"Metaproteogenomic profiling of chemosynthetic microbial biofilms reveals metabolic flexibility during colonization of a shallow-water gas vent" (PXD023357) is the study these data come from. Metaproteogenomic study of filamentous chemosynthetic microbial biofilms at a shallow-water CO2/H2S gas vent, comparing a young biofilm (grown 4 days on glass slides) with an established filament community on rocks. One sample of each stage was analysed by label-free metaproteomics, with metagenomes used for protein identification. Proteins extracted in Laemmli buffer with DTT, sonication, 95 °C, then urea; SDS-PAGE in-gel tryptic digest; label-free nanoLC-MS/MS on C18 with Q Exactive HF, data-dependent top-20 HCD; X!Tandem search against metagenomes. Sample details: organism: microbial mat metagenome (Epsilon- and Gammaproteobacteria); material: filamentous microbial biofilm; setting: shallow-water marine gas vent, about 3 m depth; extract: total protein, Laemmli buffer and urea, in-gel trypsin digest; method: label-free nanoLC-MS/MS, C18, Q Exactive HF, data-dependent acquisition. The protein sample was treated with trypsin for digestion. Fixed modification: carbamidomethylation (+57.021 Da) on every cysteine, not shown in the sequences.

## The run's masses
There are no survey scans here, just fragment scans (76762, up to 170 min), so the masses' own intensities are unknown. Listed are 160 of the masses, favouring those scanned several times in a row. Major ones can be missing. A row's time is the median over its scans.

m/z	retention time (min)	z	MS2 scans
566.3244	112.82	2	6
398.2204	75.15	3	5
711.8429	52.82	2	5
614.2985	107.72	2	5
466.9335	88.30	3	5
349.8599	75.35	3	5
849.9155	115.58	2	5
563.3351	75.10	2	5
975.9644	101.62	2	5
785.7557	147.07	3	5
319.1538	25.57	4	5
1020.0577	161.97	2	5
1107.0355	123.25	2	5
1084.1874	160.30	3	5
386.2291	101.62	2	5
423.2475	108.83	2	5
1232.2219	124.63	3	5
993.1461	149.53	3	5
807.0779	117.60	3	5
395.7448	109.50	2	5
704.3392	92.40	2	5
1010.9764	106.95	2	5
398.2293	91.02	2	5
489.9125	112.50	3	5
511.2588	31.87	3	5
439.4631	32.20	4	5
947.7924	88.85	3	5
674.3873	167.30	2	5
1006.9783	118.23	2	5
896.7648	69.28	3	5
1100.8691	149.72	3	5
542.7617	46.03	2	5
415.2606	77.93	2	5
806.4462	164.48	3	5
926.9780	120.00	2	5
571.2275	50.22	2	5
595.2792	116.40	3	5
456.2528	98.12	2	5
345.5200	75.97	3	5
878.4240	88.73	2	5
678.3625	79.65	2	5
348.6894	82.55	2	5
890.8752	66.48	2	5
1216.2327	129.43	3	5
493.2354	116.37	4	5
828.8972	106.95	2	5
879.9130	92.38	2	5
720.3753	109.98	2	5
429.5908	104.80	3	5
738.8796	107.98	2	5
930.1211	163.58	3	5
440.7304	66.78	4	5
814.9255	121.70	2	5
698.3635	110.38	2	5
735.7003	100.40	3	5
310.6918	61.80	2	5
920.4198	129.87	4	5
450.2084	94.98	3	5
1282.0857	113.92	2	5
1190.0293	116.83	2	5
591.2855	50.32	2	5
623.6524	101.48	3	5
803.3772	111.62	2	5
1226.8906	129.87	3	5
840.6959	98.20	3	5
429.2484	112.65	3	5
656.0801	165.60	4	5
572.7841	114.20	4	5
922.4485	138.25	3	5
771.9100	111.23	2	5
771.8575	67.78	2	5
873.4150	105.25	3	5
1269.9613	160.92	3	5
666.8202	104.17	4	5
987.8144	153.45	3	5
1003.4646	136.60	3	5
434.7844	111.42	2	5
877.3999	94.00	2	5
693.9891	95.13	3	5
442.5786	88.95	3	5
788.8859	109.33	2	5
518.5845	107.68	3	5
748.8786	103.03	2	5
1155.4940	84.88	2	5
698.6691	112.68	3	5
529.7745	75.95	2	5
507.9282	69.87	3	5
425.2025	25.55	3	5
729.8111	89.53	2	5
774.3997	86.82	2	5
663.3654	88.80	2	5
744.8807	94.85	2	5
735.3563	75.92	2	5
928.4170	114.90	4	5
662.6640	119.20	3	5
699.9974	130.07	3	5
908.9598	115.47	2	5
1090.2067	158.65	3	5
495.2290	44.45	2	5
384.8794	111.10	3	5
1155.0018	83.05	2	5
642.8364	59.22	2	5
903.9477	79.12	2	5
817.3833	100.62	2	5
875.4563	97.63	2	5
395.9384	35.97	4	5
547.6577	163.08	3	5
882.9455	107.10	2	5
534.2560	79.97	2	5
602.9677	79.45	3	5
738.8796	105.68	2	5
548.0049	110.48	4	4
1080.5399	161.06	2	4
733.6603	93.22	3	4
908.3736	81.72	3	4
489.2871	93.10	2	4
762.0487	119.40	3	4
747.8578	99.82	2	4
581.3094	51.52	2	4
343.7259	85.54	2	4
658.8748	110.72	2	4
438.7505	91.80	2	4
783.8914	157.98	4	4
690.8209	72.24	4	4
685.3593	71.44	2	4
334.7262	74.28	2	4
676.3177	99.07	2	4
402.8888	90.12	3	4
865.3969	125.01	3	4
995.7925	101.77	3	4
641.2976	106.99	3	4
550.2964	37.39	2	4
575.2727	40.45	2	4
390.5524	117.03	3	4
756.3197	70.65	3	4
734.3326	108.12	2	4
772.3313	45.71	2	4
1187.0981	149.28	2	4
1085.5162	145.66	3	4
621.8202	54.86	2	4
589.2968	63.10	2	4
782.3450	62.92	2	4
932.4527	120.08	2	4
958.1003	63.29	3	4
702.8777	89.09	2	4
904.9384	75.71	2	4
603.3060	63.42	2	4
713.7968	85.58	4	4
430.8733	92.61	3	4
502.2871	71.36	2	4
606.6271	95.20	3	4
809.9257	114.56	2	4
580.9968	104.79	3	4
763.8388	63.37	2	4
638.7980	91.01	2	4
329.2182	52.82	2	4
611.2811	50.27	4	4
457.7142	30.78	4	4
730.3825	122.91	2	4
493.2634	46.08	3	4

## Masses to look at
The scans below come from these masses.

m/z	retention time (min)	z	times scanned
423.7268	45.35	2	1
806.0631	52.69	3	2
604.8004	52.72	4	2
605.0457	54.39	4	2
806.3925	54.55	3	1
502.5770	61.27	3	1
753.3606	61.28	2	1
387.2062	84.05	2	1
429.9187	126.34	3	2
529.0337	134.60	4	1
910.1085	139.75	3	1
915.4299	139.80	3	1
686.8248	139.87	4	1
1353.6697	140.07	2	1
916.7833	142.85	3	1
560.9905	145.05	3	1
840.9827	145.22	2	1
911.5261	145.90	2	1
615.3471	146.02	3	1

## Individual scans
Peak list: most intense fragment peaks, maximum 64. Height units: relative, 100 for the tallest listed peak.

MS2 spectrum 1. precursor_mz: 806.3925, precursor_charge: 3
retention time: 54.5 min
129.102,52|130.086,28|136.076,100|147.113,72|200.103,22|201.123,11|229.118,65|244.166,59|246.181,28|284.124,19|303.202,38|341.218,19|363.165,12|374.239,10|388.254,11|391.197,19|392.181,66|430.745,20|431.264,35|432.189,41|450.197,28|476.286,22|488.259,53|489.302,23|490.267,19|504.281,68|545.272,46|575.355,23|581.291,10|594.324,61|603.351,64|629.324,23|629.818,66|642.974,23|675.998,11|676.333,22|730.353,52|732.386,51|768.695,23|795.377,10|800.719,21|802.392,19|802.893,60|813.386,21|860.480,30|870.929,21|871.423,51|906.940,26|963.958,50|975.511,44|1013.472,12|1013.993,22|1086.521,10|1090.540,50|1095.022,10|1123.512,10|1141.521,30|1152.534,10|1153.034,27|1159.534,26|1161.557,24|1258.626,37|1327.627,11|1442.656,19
Matched peaks:
- y1 +K, 147.113
- y2 +V, 246.181
- y4 +AA, 388.254
- y5 +T, 489.302
- y7 +NE, 732.386
- y8 +K, 860.480
- y8^2, 430.745
- y9 +D, 975.511
- y9^2, 488.259
- y10 +N[+0.9840], 1090.540
- y11^2 +A, 581.291
- y12 +P, 1258.626
- y12^2, 629.818
- y16^2, 802.893
- y17^2 +H, 871.423
- y18^2 +A, 906.940
- y19^2 +N, 963.958
- y20^3 +V, 675.998
- y21^2 +Y, 1095.022
- y21^3, 730.353
- y22^2 +D, 1152.534
- y22^3, 768.695
- b2 +ID, 229.118
- b3 +Y, 392.181
- b6 +VNA, 676.333
- b7 +H, 813.386
- b11, 1159.534
- b13 +PA, 1327.627
- b14 +N[+0.9840], 1442.656
- y1-H2O, 129.102
- y1-NH3, 130.086
- y21-NH3^2, 1086.521
- b7-H2O, 795.377
- b11-H2O, 1141.521
- a2, 201.123
- p-NH3^3, 800.719
- int(PAN[+0.9840]), 284.124
- imm(Y), 136.076
- y22^2 iso1, 1153.034
Hits:
1. IDYVNAHGTSTPAN[+0.9840]DKNETAAVK	very high

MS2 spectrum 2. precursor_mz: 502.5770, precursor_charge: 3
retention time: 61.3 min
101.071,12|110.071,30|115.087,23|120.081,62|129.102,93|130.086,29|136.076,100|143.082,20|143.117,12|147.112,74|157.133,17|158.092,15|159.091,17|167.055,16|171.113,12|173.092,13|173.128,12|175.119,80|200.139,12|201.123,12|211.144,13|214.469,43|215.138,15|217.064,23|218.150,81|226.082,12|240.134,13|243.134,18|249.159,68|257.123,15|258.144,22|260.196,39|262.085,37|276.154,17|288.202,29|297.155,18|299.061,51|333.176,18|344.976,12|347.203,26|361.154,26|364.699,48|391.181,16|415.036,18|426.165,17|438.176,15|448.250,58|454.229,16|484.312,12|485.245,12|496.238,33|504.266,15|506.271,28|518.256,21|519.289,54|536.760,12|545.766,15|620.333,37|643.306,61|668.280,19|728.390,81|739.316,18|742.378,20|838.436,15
Matched peaks:
- y1 +R, 175.119
- y3 +AT, 347.203
- y4 +T, 448.250
- y5 +A, 519.289
- y6 +T, 620.333
- y8 +AF, 838.436
- y10^2 +HD, 545.766
- b2 +AA, 143.082
- b6, 668.280
- b7 +A, 739.316
- y1-NH3, 158.092
- y10-H2O^2, 536.760
- b7-H2O^2, 361.154
- a2, 115.087
- imm(H), 110.071
- imm(F), 120.081
Hits:
1. AALCHDAFTATATR	very high

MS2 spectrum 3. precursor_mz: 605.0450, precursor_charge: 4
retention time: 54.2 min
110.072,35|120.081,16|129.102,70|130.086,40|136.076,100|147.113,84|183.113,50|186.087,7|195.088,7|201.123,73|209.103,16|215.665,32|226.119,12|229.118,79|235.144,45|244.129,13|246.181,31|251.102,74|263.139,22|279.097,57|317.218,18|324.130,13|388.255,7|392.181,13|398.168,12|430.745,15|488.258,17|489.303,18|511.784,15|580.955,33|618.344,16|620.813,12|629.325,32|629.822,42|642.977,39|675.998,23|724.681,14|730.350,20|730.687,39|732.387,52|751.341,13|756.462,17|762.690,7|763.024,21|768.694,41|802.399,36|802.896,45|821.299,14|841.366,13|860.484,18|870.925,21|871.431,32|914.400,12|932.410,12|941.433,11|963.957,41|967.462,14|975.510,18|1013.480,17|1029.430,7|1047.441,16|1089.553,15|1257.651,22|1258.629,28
Same neutral mass as scan 1, in a different charge state and at about the same time. A modification may sit on another residue here, which would move the fragments between the two sites. The peaks in common include scan 1's y8, y8^2, y9, y9^2, y19^2, y20^3, y21^3 and y22^3.
Matched peaks:
- y1 +K, 147.113
- y2 +V, 246.181
- y3 +A, 317.218
- y4 +A, 388.255
- y5 +T, 489.303
- y6 +E, 618.344
- y7 +N, 732.387
- y8 +K, 860.484
- y8^2, 430.745
- y9 +D, 975.510
- y9^2, 488.258
- y10 +N, 1089.553
- y12 +PA, 1257.651
- y12^2, 629.325
- y16^2, 802.399
- y17^2 +H, 870.925
- y17^3, 580.955
- y19^2 +N[+0.9840]A, 963.957
- y19^3, 642.977
- y20^3 +V, 675.998
- y21^3 +Y, 730.350
- y22^3 +D, 768.694
- b2 +ID, 229.118
- b3 +Y, 392.181
- y1-H2O, 129.102
- y1-NH3, 130.086
- y12-NH3^2, 620.813
- a2, 201.123
- int(AN), 186.087
- int(HG), 195.088
- int(AH), 209.103
- int(YV-CO), 235.144
- int(DK), 244.129
- int(DY-CO), 251.102
- int(YV), 263.139
- int(DY), 279.097
- int(N[+0.9840]AH), 324.130
- int(PAND), 398.168
- imm(H), 110.072
- imm(Y), 136.076
- y12^2 iso1, 629.822
- y21^3 iso1, 730.687
- y16^2 iso1, 802.896
- y17^2 iso1, 871.431
Hits:
1. IDYVN[+0.9840]AHGTSTPANDKNETAAVK	high
2. IDYVNAHGTSTPAN[+0.9840]DKNETAAVK	very low

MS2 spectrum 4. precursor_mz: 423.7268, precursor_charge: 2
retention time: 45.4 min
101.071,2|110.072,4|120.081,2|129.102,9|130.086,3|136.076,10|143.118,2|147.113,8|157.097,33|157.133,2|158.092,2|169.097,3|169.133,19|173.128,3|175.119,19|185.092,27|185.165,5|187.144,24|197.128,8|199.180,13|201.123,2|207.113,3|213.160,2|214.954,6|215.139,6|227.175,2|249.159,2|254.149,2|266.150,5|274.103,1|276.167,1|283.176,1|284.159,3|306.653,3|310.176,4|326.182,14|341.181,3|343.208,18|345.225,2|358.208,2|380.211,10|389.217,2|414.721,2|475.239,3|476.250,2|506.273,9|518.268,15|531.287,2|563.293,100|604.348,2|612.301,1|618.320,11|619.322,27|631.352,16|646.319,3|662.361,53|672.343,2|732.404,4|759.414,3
Matched peaks:
- y1 +R, 175.119
- y3 +PA, 343.208
- y4 +Y, 506.273
- y5 +G, 563.293
- y6 +V, 662.361
- y7 +P, 759.414
- y7^2, 380.211
- b2 +SP, 185.092
- b3 +V, 284.159
- b4 +G, 341.181
- y1-NH3, 158.092
- y3-NH3, 326.182
- b3-H2O, 266.150
- a2, 157.097
- p-H2O^2, 414.721
- int(PA), 169.097
- int(PV-CO), 169.133
- int(PV), 197.128
- int(PVG), 254.149
- imm(Y), 136.076
Hits:
1. SPVGYPAR	very high

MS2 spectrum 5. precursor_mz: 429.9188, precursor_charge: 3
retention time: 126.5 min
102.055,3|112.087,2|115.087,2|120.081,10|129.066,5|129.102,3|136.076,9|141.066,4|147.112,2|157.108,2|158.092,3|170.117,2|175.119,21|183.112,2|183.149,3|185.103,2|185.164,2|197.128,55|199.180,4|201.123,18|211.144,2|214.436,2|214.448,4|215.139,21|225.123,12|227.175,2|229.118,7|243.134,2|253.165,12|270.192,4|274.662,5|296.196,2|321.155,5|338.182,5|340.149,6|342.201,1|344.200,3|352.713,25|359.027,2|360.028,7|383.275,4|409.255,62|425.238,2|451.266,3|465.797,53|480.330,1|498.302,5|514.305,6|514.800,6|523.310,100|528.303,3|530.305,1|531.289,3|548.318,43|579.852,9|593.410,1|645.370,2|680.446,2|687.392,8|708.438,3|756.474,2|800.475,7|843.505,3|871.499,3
Matched peaks:
- y1 +R, 175.119
- y2 +Y, 338.182
- y3 +I, 451.266
- y4 +P, 548.318
- y4^2, 274.662
- y5^2 +R, 352.713
- y6^2 +L, 409.255
- y7^2 +L, 465.797
- y8^2 +D, 523.310
- y9^2 +L, 579.852
- b2 +EL, 243.134
- y1-H2O, 157.108
- y1-NH3, 158.092
- y2-NH3, 321.155
- y4-H2O, 530.305
- y4-NH3, 531.289
- y5-NH3, 687.392
- y5-NH3^2, 344.200
- y6-NH3, 800.475
- y8-H2O^2, 514.305
- y8-NH3^2, 514.800
- b2-H2O, 225.123
- b3-H2O, 340.149
- a1, 102.055
- a2, 215.139
- int(PI-CO), 183.149
- int(LL-CO), 199.180
- int(LD-CO), 201.123
- int(PI), 211.144
- int(LL), 227.175
- int(LD), 229.118
- int(LR), 270.192
- int(LDL), 342.201
- int(LLR), 383.275
- int(LLRP), 480.330
- int(DLLR), 498.302
- imm(R-NH3), 112.087
- imm(Y), 136.076
Hits:
1. ELDLLRPIYR	very high

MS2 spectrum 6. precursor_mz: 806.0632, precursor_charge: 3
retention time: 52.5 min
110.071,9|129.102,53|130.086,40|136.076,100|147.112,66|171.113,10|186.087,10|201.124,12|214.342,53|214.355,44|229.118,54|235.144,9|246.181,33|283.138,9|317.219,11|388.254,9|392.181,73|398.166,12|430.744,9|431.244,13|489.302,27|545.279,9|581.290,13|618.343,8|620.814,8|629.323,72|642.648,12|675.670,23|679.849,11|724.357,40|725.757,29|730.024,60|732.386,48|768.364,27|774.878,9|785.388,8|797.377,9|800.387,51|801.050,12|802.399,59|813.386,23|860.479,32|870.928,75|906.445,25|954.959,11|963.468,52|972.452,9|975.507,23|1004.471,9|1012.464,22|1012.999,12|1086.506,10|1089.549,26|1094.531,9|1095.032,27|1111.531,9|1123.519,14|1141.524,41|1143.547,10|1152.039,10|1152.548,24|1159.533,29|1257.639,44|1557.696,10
Against scan 3, the neutral mass is about 0.98 Da lighter. The peaks in common include that scan's y8, y8^2, y9, y10, y12, y12^2, y16^2 and y17^2. Moved by the same mass, divided by the ion's charge: that scan's y19^2 to 963.468, y20^3 to 675.670, y21^3 to 730.024, y22^3 to 768.364.
Matched peaks:
- y1 +K, 147.112
- y2 +V, 246.181
- y3 +A, 317.219
- y4 +A, 388.254
- y5 +T, 489.302
- y6 +E, 618.343
- y7 +N, 732.386
- y8 +K, 860.479
- y8^2, 430.744
- y9 +D, 975.507
- y10 +N, 1089.549
- y10^2, 545.279
- y12 +PA, 1257.639
- y12^2, 629.323
- y13^2 +T, 679.849
- y16^2 +GTS, 802.399
- y17^2 +H, 870.928
- y18^2 +A, 906.445
- y19^2 +N, 963.468
- y20^2 +V, 1012.999
- y20^3, 675.670
- y21^2 +Y, 1094.531
- y21^3, 730.024
- y22^2 +D, 1152.039
- y22^3, 768.364
- b2 +ID, 229.118
- b3 +Y, 392.181
- b7, 813.386
- b11, 1159.533
- y1-H2O, 129.102
- y1-NH3, 130.086
- y12-NH3^2, 620.814
- y19-NH3^2, 954.959
- b11-H2O, 1141.524
- a2, 201.124
- a7, 785.388
- p-NH3^3, 800.387
- int(AV), 171.113
- int(NA), 186.087
- int(PAN), 283.138
- int(PAND), 398.166
- imm(H), 110.071
- imm(Y), 136.076
- y22^2 iso1, 1152.548
Hits:
1. IDYVNAHGTSTPANDKNETAAVK	very high

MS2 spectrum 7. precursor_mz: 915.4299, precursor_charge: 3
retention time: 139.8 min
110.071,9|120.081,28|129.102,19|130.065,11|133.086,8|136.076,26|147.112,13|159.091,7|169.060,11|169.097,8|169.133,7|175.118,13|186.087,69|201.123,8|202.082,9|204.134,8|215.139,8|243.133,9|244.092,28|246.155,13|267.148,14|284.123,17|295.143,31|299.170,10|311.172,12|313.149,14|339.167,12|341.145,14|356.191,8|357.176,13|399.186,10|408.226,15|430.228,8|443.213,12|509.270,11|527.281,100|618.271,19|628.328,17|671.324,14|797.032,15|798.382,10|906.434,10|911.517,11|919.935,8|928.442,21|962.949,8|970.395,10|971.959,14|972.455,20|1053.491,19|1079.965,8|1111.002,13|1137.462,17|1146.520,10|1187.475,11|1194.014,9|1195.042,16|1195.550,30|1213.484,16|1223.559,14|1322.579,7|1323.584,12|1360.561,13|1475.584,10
Matched peaks:
- y1 +K, 147.112
- y2 +G, 204.134
- y4 +PE, 430.228
- y5 +P, 527.281
- y6 +T, 628.328
- y9 +GIL, 911.517
- y15^2, 798.382
- y17^2 +PY, 928.442
- y18^2 +S, 971.959
- y19^2 +Y, 1053.491
- y20^2 +D, 1111.002
- y21^2 +A, 1146.520
- y22^2 +P, 1195.042
- y23^2 +G, 1223.559
- b2 +AN, 186.087
- b3 +L, 299.170
- b4 +G, 356.191
- y1-H2O, 129.102
- y5-H2O, 509.270
- y17-NH3^2, 919.935
- y18-H2O^2, 962.949
- b2-NH3, 169.060
- b4-NH3, 339.167
- int(PA), 169.097
- int(LT), 215.139
- int(PAD), 284.123
- int(GPAD), 341.145
- imm(Y), 136.076
- y18^2 iso1, 972.455
- y22^2 iso1, 1195.550
Hits:
1. ANLGPADYSPYPVATYDGILTPPEGK plus a calcium ion in place of two protons (+37.947 Da), site not determined	high

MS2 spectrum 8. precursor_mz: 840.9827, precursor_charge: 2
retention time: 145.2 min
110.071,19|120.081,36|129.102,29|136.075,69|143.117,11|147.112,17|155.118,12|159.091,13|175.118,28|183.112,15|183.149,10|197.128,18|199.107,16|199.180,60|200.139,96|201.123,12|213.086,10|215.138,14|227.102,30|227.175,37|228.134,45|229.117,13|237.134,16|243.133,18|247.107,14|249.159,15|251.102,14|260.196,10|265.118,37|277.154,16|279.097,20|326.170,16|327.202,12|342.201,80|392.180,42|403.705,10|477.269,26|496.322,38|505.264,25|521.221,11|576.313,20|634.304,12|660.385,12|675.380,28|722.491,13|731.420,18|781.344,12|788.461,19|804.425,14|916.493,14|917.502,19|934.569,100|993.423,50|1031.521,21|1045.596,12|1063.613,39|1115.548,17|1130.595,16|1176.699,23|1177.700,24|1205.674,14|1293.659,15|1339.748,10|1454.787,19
Matched peaks:
- y1 +K, 147.112
- y2 +L, 260.196
- y4 +HV, 496.322
- y6 +LI, 722.491
- y8 +PD, 934.569
- y9 +E, 1063.613
- y10 +L, 1176.699
- y11 +Y, 1339.748
- y12 +D, 1454.787
- b2 +LL, 227.175
- b3 +D, 342.201
- b4 +Y, 505.264
- y1-H2O, 129.102
- y9-H2O, 1045.596
- a2, 199.180
- a4, 477.269
- int(PDL), 326.170
- int(LDY), 392.180
- int(DYLE), 521.221
- int(PDLIH), 576.313
- int(PDLIHV), 675.380
- imm(H), 110.071
- imm(Y), 136.075
- y10 iso1, 1177.700
Hits:
1. LLDYLEPDLIHVLK	very high

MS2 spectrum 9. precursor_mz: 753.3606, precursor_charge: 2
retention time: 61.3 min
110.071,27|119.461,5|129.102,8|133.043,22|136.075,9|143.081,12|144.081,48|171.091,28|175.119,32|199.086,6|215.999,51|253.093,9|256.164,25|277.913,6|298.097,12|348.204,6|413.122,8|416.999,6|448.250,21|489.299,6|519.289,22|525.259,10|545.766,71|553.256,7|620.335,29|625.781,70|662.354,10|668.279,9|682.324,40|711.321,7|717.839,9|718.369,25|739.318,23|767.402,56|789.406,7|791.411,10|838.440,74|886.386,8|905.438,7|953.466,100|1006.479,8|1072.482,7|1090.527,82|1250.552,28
Same neutral mass as scan 2, in a different charge state and at about the same time. Shared peaks include scan 2's b6, b7, y1, y4, y5, y6, y8 and y10^2.
Matched peaks:
- y1 +R, 175.119
- y4 +TAT, 448.250
- y5 +A, 519.289
- y6 +T, 620.335
- y7 +F, 767.402
- y8 +A, 838.440
- y9 +D, 953.466
- y10 +H, 1090.527
- y10^2, 545.766
- y11 +C, 1250.552
- y11^2, 625.781
- y12^2 +L, 682.324
- y13^2 +A, 717.839
- b2 +AA, 143.081
- b3 +L, 256.164
- b5 +CH, 553.256
- b6 +D, 668.279
- b7 +A, 739.318
- b8 +F, 886.386
- a5, 525.259
- a7, 711.321
- int(HD), 253.093
- int(CH), 298.097
- int(CHD), 413.122
- imm(H), 110.071
- imm(C(cam)), 133.043
Hits:
1. AALCHDAFTATATR	very high

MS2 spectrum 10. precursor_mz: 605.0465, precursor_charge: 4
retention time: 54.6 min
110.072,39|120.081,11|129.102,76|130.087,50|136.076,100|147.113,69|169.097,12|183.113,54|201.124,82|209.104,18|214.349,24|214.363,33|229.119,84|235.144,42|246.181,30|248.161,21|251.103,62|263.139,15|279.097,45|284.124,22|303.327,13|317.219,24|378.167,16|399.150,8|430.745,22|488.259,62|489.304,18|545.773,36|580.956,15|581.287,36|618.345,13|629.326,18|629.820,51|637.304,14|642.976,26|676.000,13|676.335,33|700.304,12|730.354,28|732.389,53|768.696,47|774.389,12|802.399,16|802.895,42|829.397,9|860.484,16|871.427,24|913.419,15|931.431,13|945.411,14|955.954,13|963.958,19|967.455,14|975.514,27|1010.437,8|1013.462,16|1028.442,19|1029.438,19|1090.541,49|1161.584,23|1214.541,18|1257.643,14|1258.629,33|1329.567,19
Same neutral mass as scan 1, in a different charge state and at about the same time. Shared peaks include scan 1's y12, y12^2, y16^2, y17^2, y19^2, y20^3, y21^3 and y22^3.
Matched peaks:
- y1 +K, 147.113
- y2 +V, 246.181
- y3 +A, 317.219
- y5 +TA, 489.304
- y6 +E, 618.345
- y7 +N, 732.389
- y8 +K, 860.484
- y8^2, 430.745
- y9 +D, 975.514
- y9^2, 488.259
- y10 +N[+0.9840], 1090.541
- y10^2, 545.773
- y11 +A, 1161.584
- y11^2, 581.287
- y12 +P, 1258.629
- y12^2, 629.820
- y15^2 +TST, 774.389
- y16^2 +G, 802.895
- y17^2 +H, 871.427
- y19^2 +NA, 963.958
- y19^3, 642.976
- y20^3 +V, 676.000
- y21^3 +Y, 730.354
- y22^3 +D, 768.696
- b2 +ID, 229.119
- b6, 676.335
- y1-H2O, 129.102
- y1-NH3, 130.087
- a2, 201.124
- int(PA), 169.097
- int(AH), 209.104
- int(YV-CO), 235.144
- int(DY-CO), 251.103
- int(YV), 263.139
- int(DY), 279.097
- int(PAN[+0.9840]), 284.124
- int(DYV), 378.167
- int(PAN[+0.9840]D), 399.150
- imm(H), 110.072
- imm(Y), 136.076
Hits:
1. IDYVNAHGTSTPAN[+0.9840]DKNETAAVK	very high

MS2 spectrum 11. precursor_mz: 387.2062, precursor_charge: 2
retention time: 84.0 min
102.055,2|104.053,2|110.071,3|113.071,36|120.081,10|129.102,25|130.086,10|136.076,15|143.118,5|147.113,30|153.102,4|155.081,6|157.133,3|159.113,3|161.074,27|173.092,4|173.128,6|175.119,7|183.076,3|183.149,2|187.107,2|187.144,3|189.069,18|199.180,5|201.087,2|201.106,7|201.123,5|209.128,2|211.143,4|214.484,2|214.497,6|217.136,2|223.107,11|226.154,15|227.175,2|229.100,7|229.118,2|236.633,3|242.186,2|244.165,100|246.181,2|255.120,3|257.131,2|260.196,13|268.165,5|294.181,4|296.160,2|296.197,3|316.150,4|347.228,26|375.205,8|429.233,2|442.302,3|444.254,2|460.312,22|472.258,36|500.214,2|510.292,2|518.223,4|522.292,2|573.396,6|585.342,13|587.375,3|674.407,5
Matched peaks:
- y1 +K, 147.113
- y2 +P, 244.165
- y3 +M, 375.205
- y4 +P, 472.258
- y4^2, 236.633
- y5 +I, 585.342
- b2 +GM, 189.069
- y1-H2O, 129.102
- y1-NH3, 130.086
- y2-H2O, 226.154
- a2, 161.074
- int(IP-CO), 183.149
- int(PM-CO), 201.106
- int(IP), 211.143
- int(PM), 229.100
- imm(M), 104.053
Hits:
1. GMIPMPK	high

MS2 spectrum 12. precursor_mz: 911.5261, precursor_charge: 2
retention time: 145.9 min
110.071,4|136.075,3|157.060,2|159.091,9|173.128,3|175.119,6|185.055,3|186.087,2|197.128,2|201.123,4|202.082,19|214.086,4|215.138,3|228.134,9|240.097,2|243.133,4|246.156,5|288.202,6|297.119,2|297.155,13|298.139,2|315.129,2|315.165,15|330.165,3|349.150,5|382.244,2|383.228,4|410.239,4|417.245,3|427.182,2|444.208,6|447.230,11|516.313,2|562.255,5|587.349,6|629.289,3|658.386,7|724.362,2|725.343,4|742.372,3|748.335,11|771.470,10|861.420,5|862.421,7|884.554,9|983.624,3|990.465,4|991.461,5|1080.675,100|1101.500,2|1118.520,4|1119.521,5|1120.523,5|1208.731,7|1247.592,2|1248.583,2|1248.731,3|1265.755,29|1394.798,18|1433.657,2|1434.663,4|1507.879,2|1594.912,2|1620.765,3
Matched peaks:
- y1 +R, 175.119
- y2 +L, 288.202
- y3 +E, 417.245
- y4 +V, 516.313
- y5 +A, 587.349
- y6 +A, 658.386
- y7 +L, 771.470
- y8 +I, 884.554
- y9 +V, 983.624
- y10 +P, 1080.675
- y11 +Q, 1208.731
- y12 +G, 1265.755
- y13 +E, 1394.798
- y14 +L, 1507.879
- y15 +S, 1594.912
- b2 +IN, 228.134
- b3 +S, 315.165
- b7, 742.372
- y12-NH3, 1248.731
- b3-H2O, 297.155
- b3-NH3, 298.139
- b4-H2O, 410.239
- b7-H2O, 724.362
- b7-NH3, 725.343
- int(SL-CO), 173.128
- int(GQ), 186.087
- int(PV), 197.128
- int(SL), 201.123
- int(NS), 202.082
- int(LE-CO), 215.138
- int(LE), 243.133
- int(EGQ-H2O), 297.119
- int(EGQ), 315.129
- int(SLE), 330.165
- int(NSLE), 444.208
Hits:
1. INSLEGQPVILAAVELR	very high

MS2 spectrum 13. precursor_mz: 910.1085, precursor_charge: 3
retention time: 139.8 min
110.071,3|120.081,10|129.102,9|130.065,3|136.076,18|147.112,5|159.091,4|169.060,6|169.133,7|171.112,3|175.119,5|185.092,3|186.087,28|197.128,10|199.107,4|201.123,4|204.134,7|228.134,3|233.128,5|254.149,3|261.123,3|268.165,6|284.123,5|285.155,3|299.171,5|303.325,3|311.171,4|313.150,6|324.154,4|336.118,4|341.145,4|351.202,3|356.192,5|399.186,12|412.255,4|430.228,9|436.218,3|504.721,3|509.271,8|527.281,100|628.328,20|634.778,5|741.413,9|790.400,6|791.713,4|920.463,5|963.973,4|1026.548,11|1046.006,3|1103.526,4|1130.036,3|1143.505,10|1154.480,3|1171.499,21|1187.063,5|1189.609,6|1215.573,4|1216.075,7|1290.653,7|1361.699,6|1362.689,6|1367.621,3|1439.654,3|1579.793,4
Matched peaks: no assignments
Hits: unassigned

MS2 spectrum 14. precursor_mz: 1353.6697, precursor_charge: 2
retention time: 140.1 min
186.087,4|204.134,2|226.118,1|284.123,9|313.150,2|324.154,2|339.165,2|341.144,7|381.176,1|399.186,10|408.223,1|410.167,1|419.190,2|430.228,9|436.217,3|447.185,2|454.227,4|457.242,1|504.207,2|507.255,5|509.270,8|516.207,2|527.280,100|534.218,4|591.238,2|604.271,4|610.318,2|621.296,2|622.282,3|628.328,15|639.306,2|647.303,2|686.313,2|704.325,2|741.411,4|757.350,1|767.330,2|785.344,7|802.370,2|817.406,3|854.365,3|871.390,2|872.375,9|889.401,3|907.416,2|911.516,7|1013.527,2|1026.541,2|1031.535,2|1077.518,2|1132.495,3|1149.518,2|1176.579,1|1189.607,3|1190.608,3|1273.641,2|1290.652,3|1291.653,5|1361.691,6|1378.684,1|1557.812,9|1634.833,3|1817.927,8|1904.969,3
Compared with scan 7, the neutral mass is about 37.94 Da lighter. Recurring here: scan 7's b2, y2, y4, y5, y6 and y9.
Matched peaks:
- y2 +GK, 204.134
- y4 +PE, 430.228
- y5 +P, 527.280
- y6 +T, 628.328
- y7 +L, 741.411
- y9 +GI, 911.516
- y10 +D, 1026.541
- y11 +Y, 1189.607
- y12 +T, 1290.652
- y13 +A, 1361.691
- y15 +PV, 1557.812
- y17 +PY, 1817.927
- y18 +S, 1904.969
- b2 +AN, 186.087
- b7, 639.306
- b8 +Y, 802.370
- b9 +S, 889.401
- b11 +PY, 1149.518
- y5-H2O, 509.270
- y6-H2O, 610.318
- b4-NH3, 339.165
- b5-NH3, 436.217
- b6-NH3, 507.255
- b7-H2O, 621.296
- b7-NH3, 622.282
- b8-NH3, 785.344
- b9-H2O, 871.390
- b9-NH3, 872.375
- b11-NH3, 1132.495
- int(GPA), 226.118
- int(PAD), 284.123
- int(PPE), 324.154
- int(GPAD), 341.144
- int(PPEG), 381.176
- int(PADY), 447.185
- int(PYPV), 457.242
- int(PADYS), 534.218
- int(PVATYD), 647.303
- y11 iso1, 1190.608
Hits:
1. ANLGPADYSPYPVATYDGILTPPEGK	very high

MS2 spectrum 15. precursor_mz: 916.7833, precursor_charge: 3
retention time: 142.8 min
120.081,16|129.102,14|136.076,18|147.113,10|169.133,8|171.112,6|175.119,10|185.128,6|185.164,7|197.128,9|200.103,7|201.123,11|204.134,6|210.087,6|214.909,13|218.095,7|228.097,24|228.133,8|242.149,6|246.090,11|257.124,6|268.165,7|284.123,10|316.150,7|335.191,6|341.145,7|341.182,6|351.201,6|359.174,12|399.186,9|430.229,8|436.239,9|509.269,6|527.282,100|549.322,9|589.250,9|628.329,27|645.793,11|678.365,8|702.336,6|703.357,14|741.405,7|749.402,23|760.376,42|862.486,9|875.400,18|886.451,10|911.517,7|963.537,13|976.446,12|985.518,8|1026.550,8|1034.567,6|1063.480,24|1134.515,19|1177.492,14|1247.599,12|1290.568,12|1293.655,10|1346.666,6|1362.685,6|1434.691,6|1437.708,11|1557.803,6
Compared with scan 14, the neutral mass is about 42.00 Da heavier. Recurring here: scan 14's y2, y4, y5, y6, y7, y9, y10 and y15. Moved by the same mass: scan 14's b2 to 228.097.
Matched peaks:
- y1 +K, 147.113
- y2 +G, 204.134
- y4 +PE, 430.229
- y5 +P, 527.282
- y6 +T, 628.329
- y7 +L, 741.405
- y9 +GI, 911.517
- y10 +D, 1026.550
- y15, 1557.803
- b2 +[+42.0106]-AN, 228.097
- b3 +L, 341.182
- y1-H2O, 129.102
- y3-NH3, 316.150
- y5-H2O, 509.269
- b2-H2O, 210.087
- a2, 200.103
- int(LGP), 268.165
- int(PAD), 284.123
- int(GPAD), 341.145
- imm(Y), 136.076
Hits:
1. [+42.0106]-ANLGPADYSPYPVATYDGILTPPEGK	high

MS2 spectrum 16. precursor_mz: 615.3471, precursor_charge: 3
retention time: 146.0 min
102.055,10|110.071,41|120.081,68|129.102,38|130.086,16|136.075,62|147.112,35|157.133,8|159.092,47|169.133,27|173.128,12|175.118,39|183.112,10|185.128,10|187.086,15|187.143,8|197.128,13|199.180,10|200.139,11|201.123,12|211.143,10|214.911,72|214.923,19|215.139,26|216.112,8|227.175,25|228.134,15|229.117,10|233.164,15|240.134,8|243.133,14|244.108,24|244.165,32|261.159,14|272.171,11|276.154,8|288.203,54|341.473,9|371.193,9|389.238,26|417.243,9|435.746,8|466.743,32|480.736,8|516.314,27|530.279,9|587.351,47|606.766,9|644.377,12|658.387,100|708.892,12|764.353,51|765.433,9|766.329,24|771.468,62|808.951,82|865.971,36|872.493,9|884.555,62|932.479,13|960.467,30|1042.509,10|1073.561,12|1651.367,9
Against scan 12, this peptide measures about 21.98 Da heavier. Shared peaks include that scan's y1, y2, y3, y4, y5, y6, y7 and y8. Moved by the same mass: that scan's b7 to 764.353.
Matched peaks:
- y1 +R, 175.118
- y2 +L, 288.203
- y3 +E, 417.243
- y4 +V, 516.314
- y5 +A, 587.351
- y6 +A, 658.387
- y7 +L, 771.468
- y8 +I, 884.555
- y13^2, 708.892
- y14^2 +L, 765.433
- y15^2 +S, 808.951
- y16^2 +N, 865.971
- b2 +IN, 228.134
- b7, 764.353
- b9 +PV, 960.467
- b10 +I, 1073.561
- a2, 200.139
- a9, 932.479
- int(LA-CO), 157.133
- int(PV-CO), 169.133
- int(SL-CO), 173.128
- int(SL-H2O), 183.112
- int(LA), 185.128
- int(PV), 197.128
- int(IL-CO), 199.180
- int(SL), 201.123
- int(EL-CO), 215.139
- int(IL), 227.175
- int(VE), 229.117
- int(EL), 243.133
- int(AAVE), 371.193
- imm(E), 102.055
Hits:
1. INSLEGQPVILAAVELR + a sodium ion in place of a proton (+21.982 Da) (site open)	high

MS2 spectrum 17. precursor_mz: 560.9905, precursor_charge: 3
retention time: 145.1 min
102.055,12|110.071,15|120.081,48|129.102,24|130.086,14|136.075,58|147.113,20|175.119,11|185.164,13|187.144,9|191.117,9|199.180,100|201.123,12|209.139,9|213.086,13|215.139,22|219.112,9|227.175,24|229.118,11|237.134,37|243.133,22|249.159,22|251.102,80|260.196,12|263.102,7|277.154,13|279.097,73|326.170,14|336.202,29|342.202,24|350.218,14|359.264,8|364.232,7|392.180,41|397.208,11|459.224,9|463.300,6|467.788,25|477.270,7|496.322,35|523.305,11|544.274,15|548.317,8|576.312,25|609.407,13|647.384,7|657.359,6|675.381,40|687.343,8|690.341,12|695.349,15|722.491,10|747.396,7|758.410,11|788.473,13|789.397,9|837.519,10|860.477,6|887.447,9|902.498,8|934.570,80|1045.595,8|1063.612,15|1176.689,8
The same neutral mass as scan 8, at another charge and at about the same time. Shared peaks include that scan's b3, y1, y2, y4, y6, y8, y9 and y10.
Matched peaks:
- y1 +K, 147.113
- y2 +L, 260.196
- y3 +V, 359.264
- y4 +H, 496.322
- y5 +I, 609.407
- y6 +L, 722.491
- y7 +D, 837.519
- y8 +P, 934.570
- y8^2, 467.788
- y9 +E, 1063.612
- y10 +L, 1176.689
- b2 +LL, 227.175
- b3 +D, 342.202
- b6 +YLE, 747.396
- y1-H2O, 129.102
- y1-NH3, 130.086
- y9-H2O, 1045.595
- y9-H2O^2, 523.305
- a2, 199.180
- int(PDL), 326.170
- int(IHV), 350.218
- int(LIH), 364.232
- int(LDY), 392.180
- int(LIHV), 463.300
- int(PDLIH), 576.312
- int(PDLIHV), 675.381
- imm(E), 102.055
- imm(H), 110.071
- imm(Y), 136.075
Hits:
1. LLDYLEPDLIHVLK	very high

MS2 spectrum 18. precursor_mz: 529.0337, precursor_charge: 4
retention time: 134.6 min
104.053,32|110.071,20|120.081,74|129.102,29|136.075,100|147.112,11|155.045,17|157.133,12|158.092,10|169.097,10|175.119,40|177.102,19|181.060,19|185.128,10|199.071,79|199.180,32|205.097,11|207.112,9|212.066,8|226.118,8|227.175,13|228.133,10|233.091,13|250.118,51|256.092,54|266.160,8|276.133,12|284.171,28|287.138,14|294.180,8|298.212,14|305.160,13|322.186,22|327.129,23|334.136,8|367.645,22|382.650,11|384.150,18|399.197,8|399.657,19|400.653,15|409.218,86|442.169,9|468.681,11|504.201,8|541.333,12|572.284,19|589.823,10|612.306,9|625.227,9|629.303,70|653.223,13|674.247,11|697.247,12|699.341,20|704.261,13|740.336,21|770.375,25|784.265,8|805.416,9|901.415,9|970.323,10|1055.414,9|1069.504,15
Matched peaks:
- y1 +K, 147.112
- y2 +H, 284.171
- y3 +D, 399.197
- y5 +NV, 612.306
- y6 +S, 699.341
- y7 +A, 770.375
- y8 +M, 901.415
- y10 +PA, 1069.504
- y15^2, 805.416
- y1-H2O, 129.102
- y2-H2O, 266.160
- a2, 250.118
- int(LIA), 298.212
- imm(M), 104.053
- imm(H), 110.071
- imm(Y), 136.075
Hits:
1. NYLIALLKDPAMASNVDHK	moderate
2. NYLIALIKDPAMASNVDHK	very low

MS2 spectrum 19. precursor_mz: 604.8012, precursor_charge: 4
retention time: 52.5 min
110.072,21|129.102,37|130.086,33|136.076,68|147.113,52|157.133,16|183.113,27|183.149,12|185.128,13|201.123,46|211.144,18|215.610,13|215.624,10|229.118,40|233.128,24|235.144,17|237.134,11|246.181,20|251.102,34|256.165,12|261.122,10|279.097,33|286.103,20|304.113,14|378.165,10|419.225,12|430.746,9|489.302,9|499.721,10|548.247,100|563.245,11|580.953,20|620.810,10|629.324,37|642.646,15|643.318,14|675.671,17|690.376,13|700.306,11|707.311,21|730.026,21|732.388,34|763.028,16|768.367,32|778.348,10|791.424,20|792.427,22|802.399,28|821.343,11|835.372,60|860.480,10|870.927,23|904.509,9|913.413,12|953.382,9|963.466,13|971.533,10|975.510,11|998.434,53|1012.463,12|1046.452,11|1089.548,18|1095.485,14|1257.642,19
The same neutral mass as scan 6, at another charge and at about the same time. Recurring here: that scan's y12, y12^2, y16^2, y17^2, y19^2, y20^3, y21^3 and y22^3.
Matched peaks:
- y1 +K, 147.113
- y2 +V, 246.181
- y5 +TAA, 489.302
- y7 +NE, 732.388
- y8 +K, 860.480
- y8^2, 430.746
- y9 +D, 975.510
- y10 +N, 1089.548
- y12 +PA, 1257.642
- y12^2, 629.324
- y16^2, 802.399
- y17^2 +H, 870.927
- y17^3, 580.953
- y19^2 +NA, 963.466
- y19^3, 642.646
- y20^3 +V, 675.671
- y21^3 +Y, 730.026
- y22^3 +D, 768.367
- b2 +ID, 229.118
- y1-H2O, 129.102
- y1-NH3, 130.086
- y12-NH3^2, 620.810
- a2, 201.123
- int(DY-CO), 251.102
- int(DY), 279.097
- int(DYV), 378.165
- imm(H), 110.072
- imm(Y), 136.076
Hits:
1. IDYVNAHGTSTPANDKNETAAVK	very high

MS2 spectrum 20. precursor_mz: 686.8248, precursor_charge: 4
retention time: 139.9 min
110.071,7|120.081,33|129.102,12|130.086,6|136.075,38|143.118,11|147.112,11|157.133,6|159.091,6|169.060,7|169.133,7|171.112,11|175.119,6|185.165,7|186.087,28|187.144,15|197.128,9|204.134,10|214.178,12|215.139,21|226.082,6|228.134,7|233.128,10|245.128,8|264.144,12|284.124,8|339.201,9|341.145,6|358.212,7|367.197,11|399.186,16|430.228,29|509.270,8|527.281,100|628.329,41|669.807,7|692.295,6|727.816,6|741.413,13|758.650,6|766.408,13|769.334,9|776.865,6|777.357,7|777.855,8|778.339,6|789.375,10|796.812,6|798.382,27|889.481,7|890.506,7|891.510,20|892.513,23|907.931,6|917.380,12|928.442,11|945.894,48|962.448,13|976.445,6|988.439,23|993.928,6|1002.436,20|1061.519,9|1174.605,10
Matched peaks:
- y1 +K, 147.112
- y2 +G, 204.134
- y4 +PE, 430.228
- y5 +P, 527.281
- y5^2, 264.144
- y6 +T, 628.329
- y7 +L, 741.413
- y15^2, 798.382
- y17^2 +PY, 928.442
- b2 +AN, 186.087
- y1-H2O, 129.102
- y1-NH3, 130.086
- y5-H2O, 509.270
- y15-H2O^2, 789.375
- b2-NH3, 169.060
- int(PAD), 284.124
- int(LGPA), 339.201
- int(GPAD), 341.145
- imm(Y), 136.075
Hits:
1. ANLGPADYSPYPVATYDGILTPPEGK and a calcium ion in place of two protons (+37.947 Da), position not fixed by the fragments	low

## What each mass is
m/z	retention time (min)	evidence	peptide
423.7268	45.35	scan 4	SPVGYPAR
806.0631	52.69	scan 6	IDYVNAHGTSTPANDKNETAAVK
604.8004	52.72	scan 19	IDYVNAHGTSTPANDKNETAAVK
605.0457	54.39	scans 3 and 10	IDYVNAHGTSTPAN[+0.9840]DKNETAAVK
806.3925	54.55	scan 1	IDYVNAHGTSTPAN[+0.9840]DKNETAAVK
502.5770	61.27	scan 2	AALCHDAFTATATR
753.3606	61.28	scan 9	AALCHDAFTATATR
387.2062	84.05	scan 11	GMIPMPK
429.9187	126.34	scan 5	ELDLLRPIYR
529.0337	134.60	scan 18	NYLIALLKDPAMASNVDHK (I or L uncertain)
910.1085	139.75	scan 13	unknown
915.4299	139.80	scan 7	ANLGPADYSPYPVATYDGILTPPEGK plus a calcium ion in place of two protons (+37.947 Da), site not determined
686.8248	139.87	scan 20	ANLGPADYSPYPVATYDGILTPPEGK with a calcium ion in place of two protons (+37.947 Da); the site is not settled (only a guess)
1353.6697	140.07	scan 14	ANLGPADYSPYPVATYDGILTPPEGK
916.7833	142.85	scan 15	[+42.0106]-ANLGPADYSPYPVATYDGILTPPEGK
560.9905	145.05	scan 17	LLDYLEPDLIHVLK
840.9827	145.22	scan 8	LLDYLEPDLIHVLK
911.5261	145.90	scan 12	INSLEGQPVILAAVELR
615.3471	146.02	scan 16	INSLEGQPVILAAVELR with a sodium ion in place of a proton (+21.982 Da); the site is not settled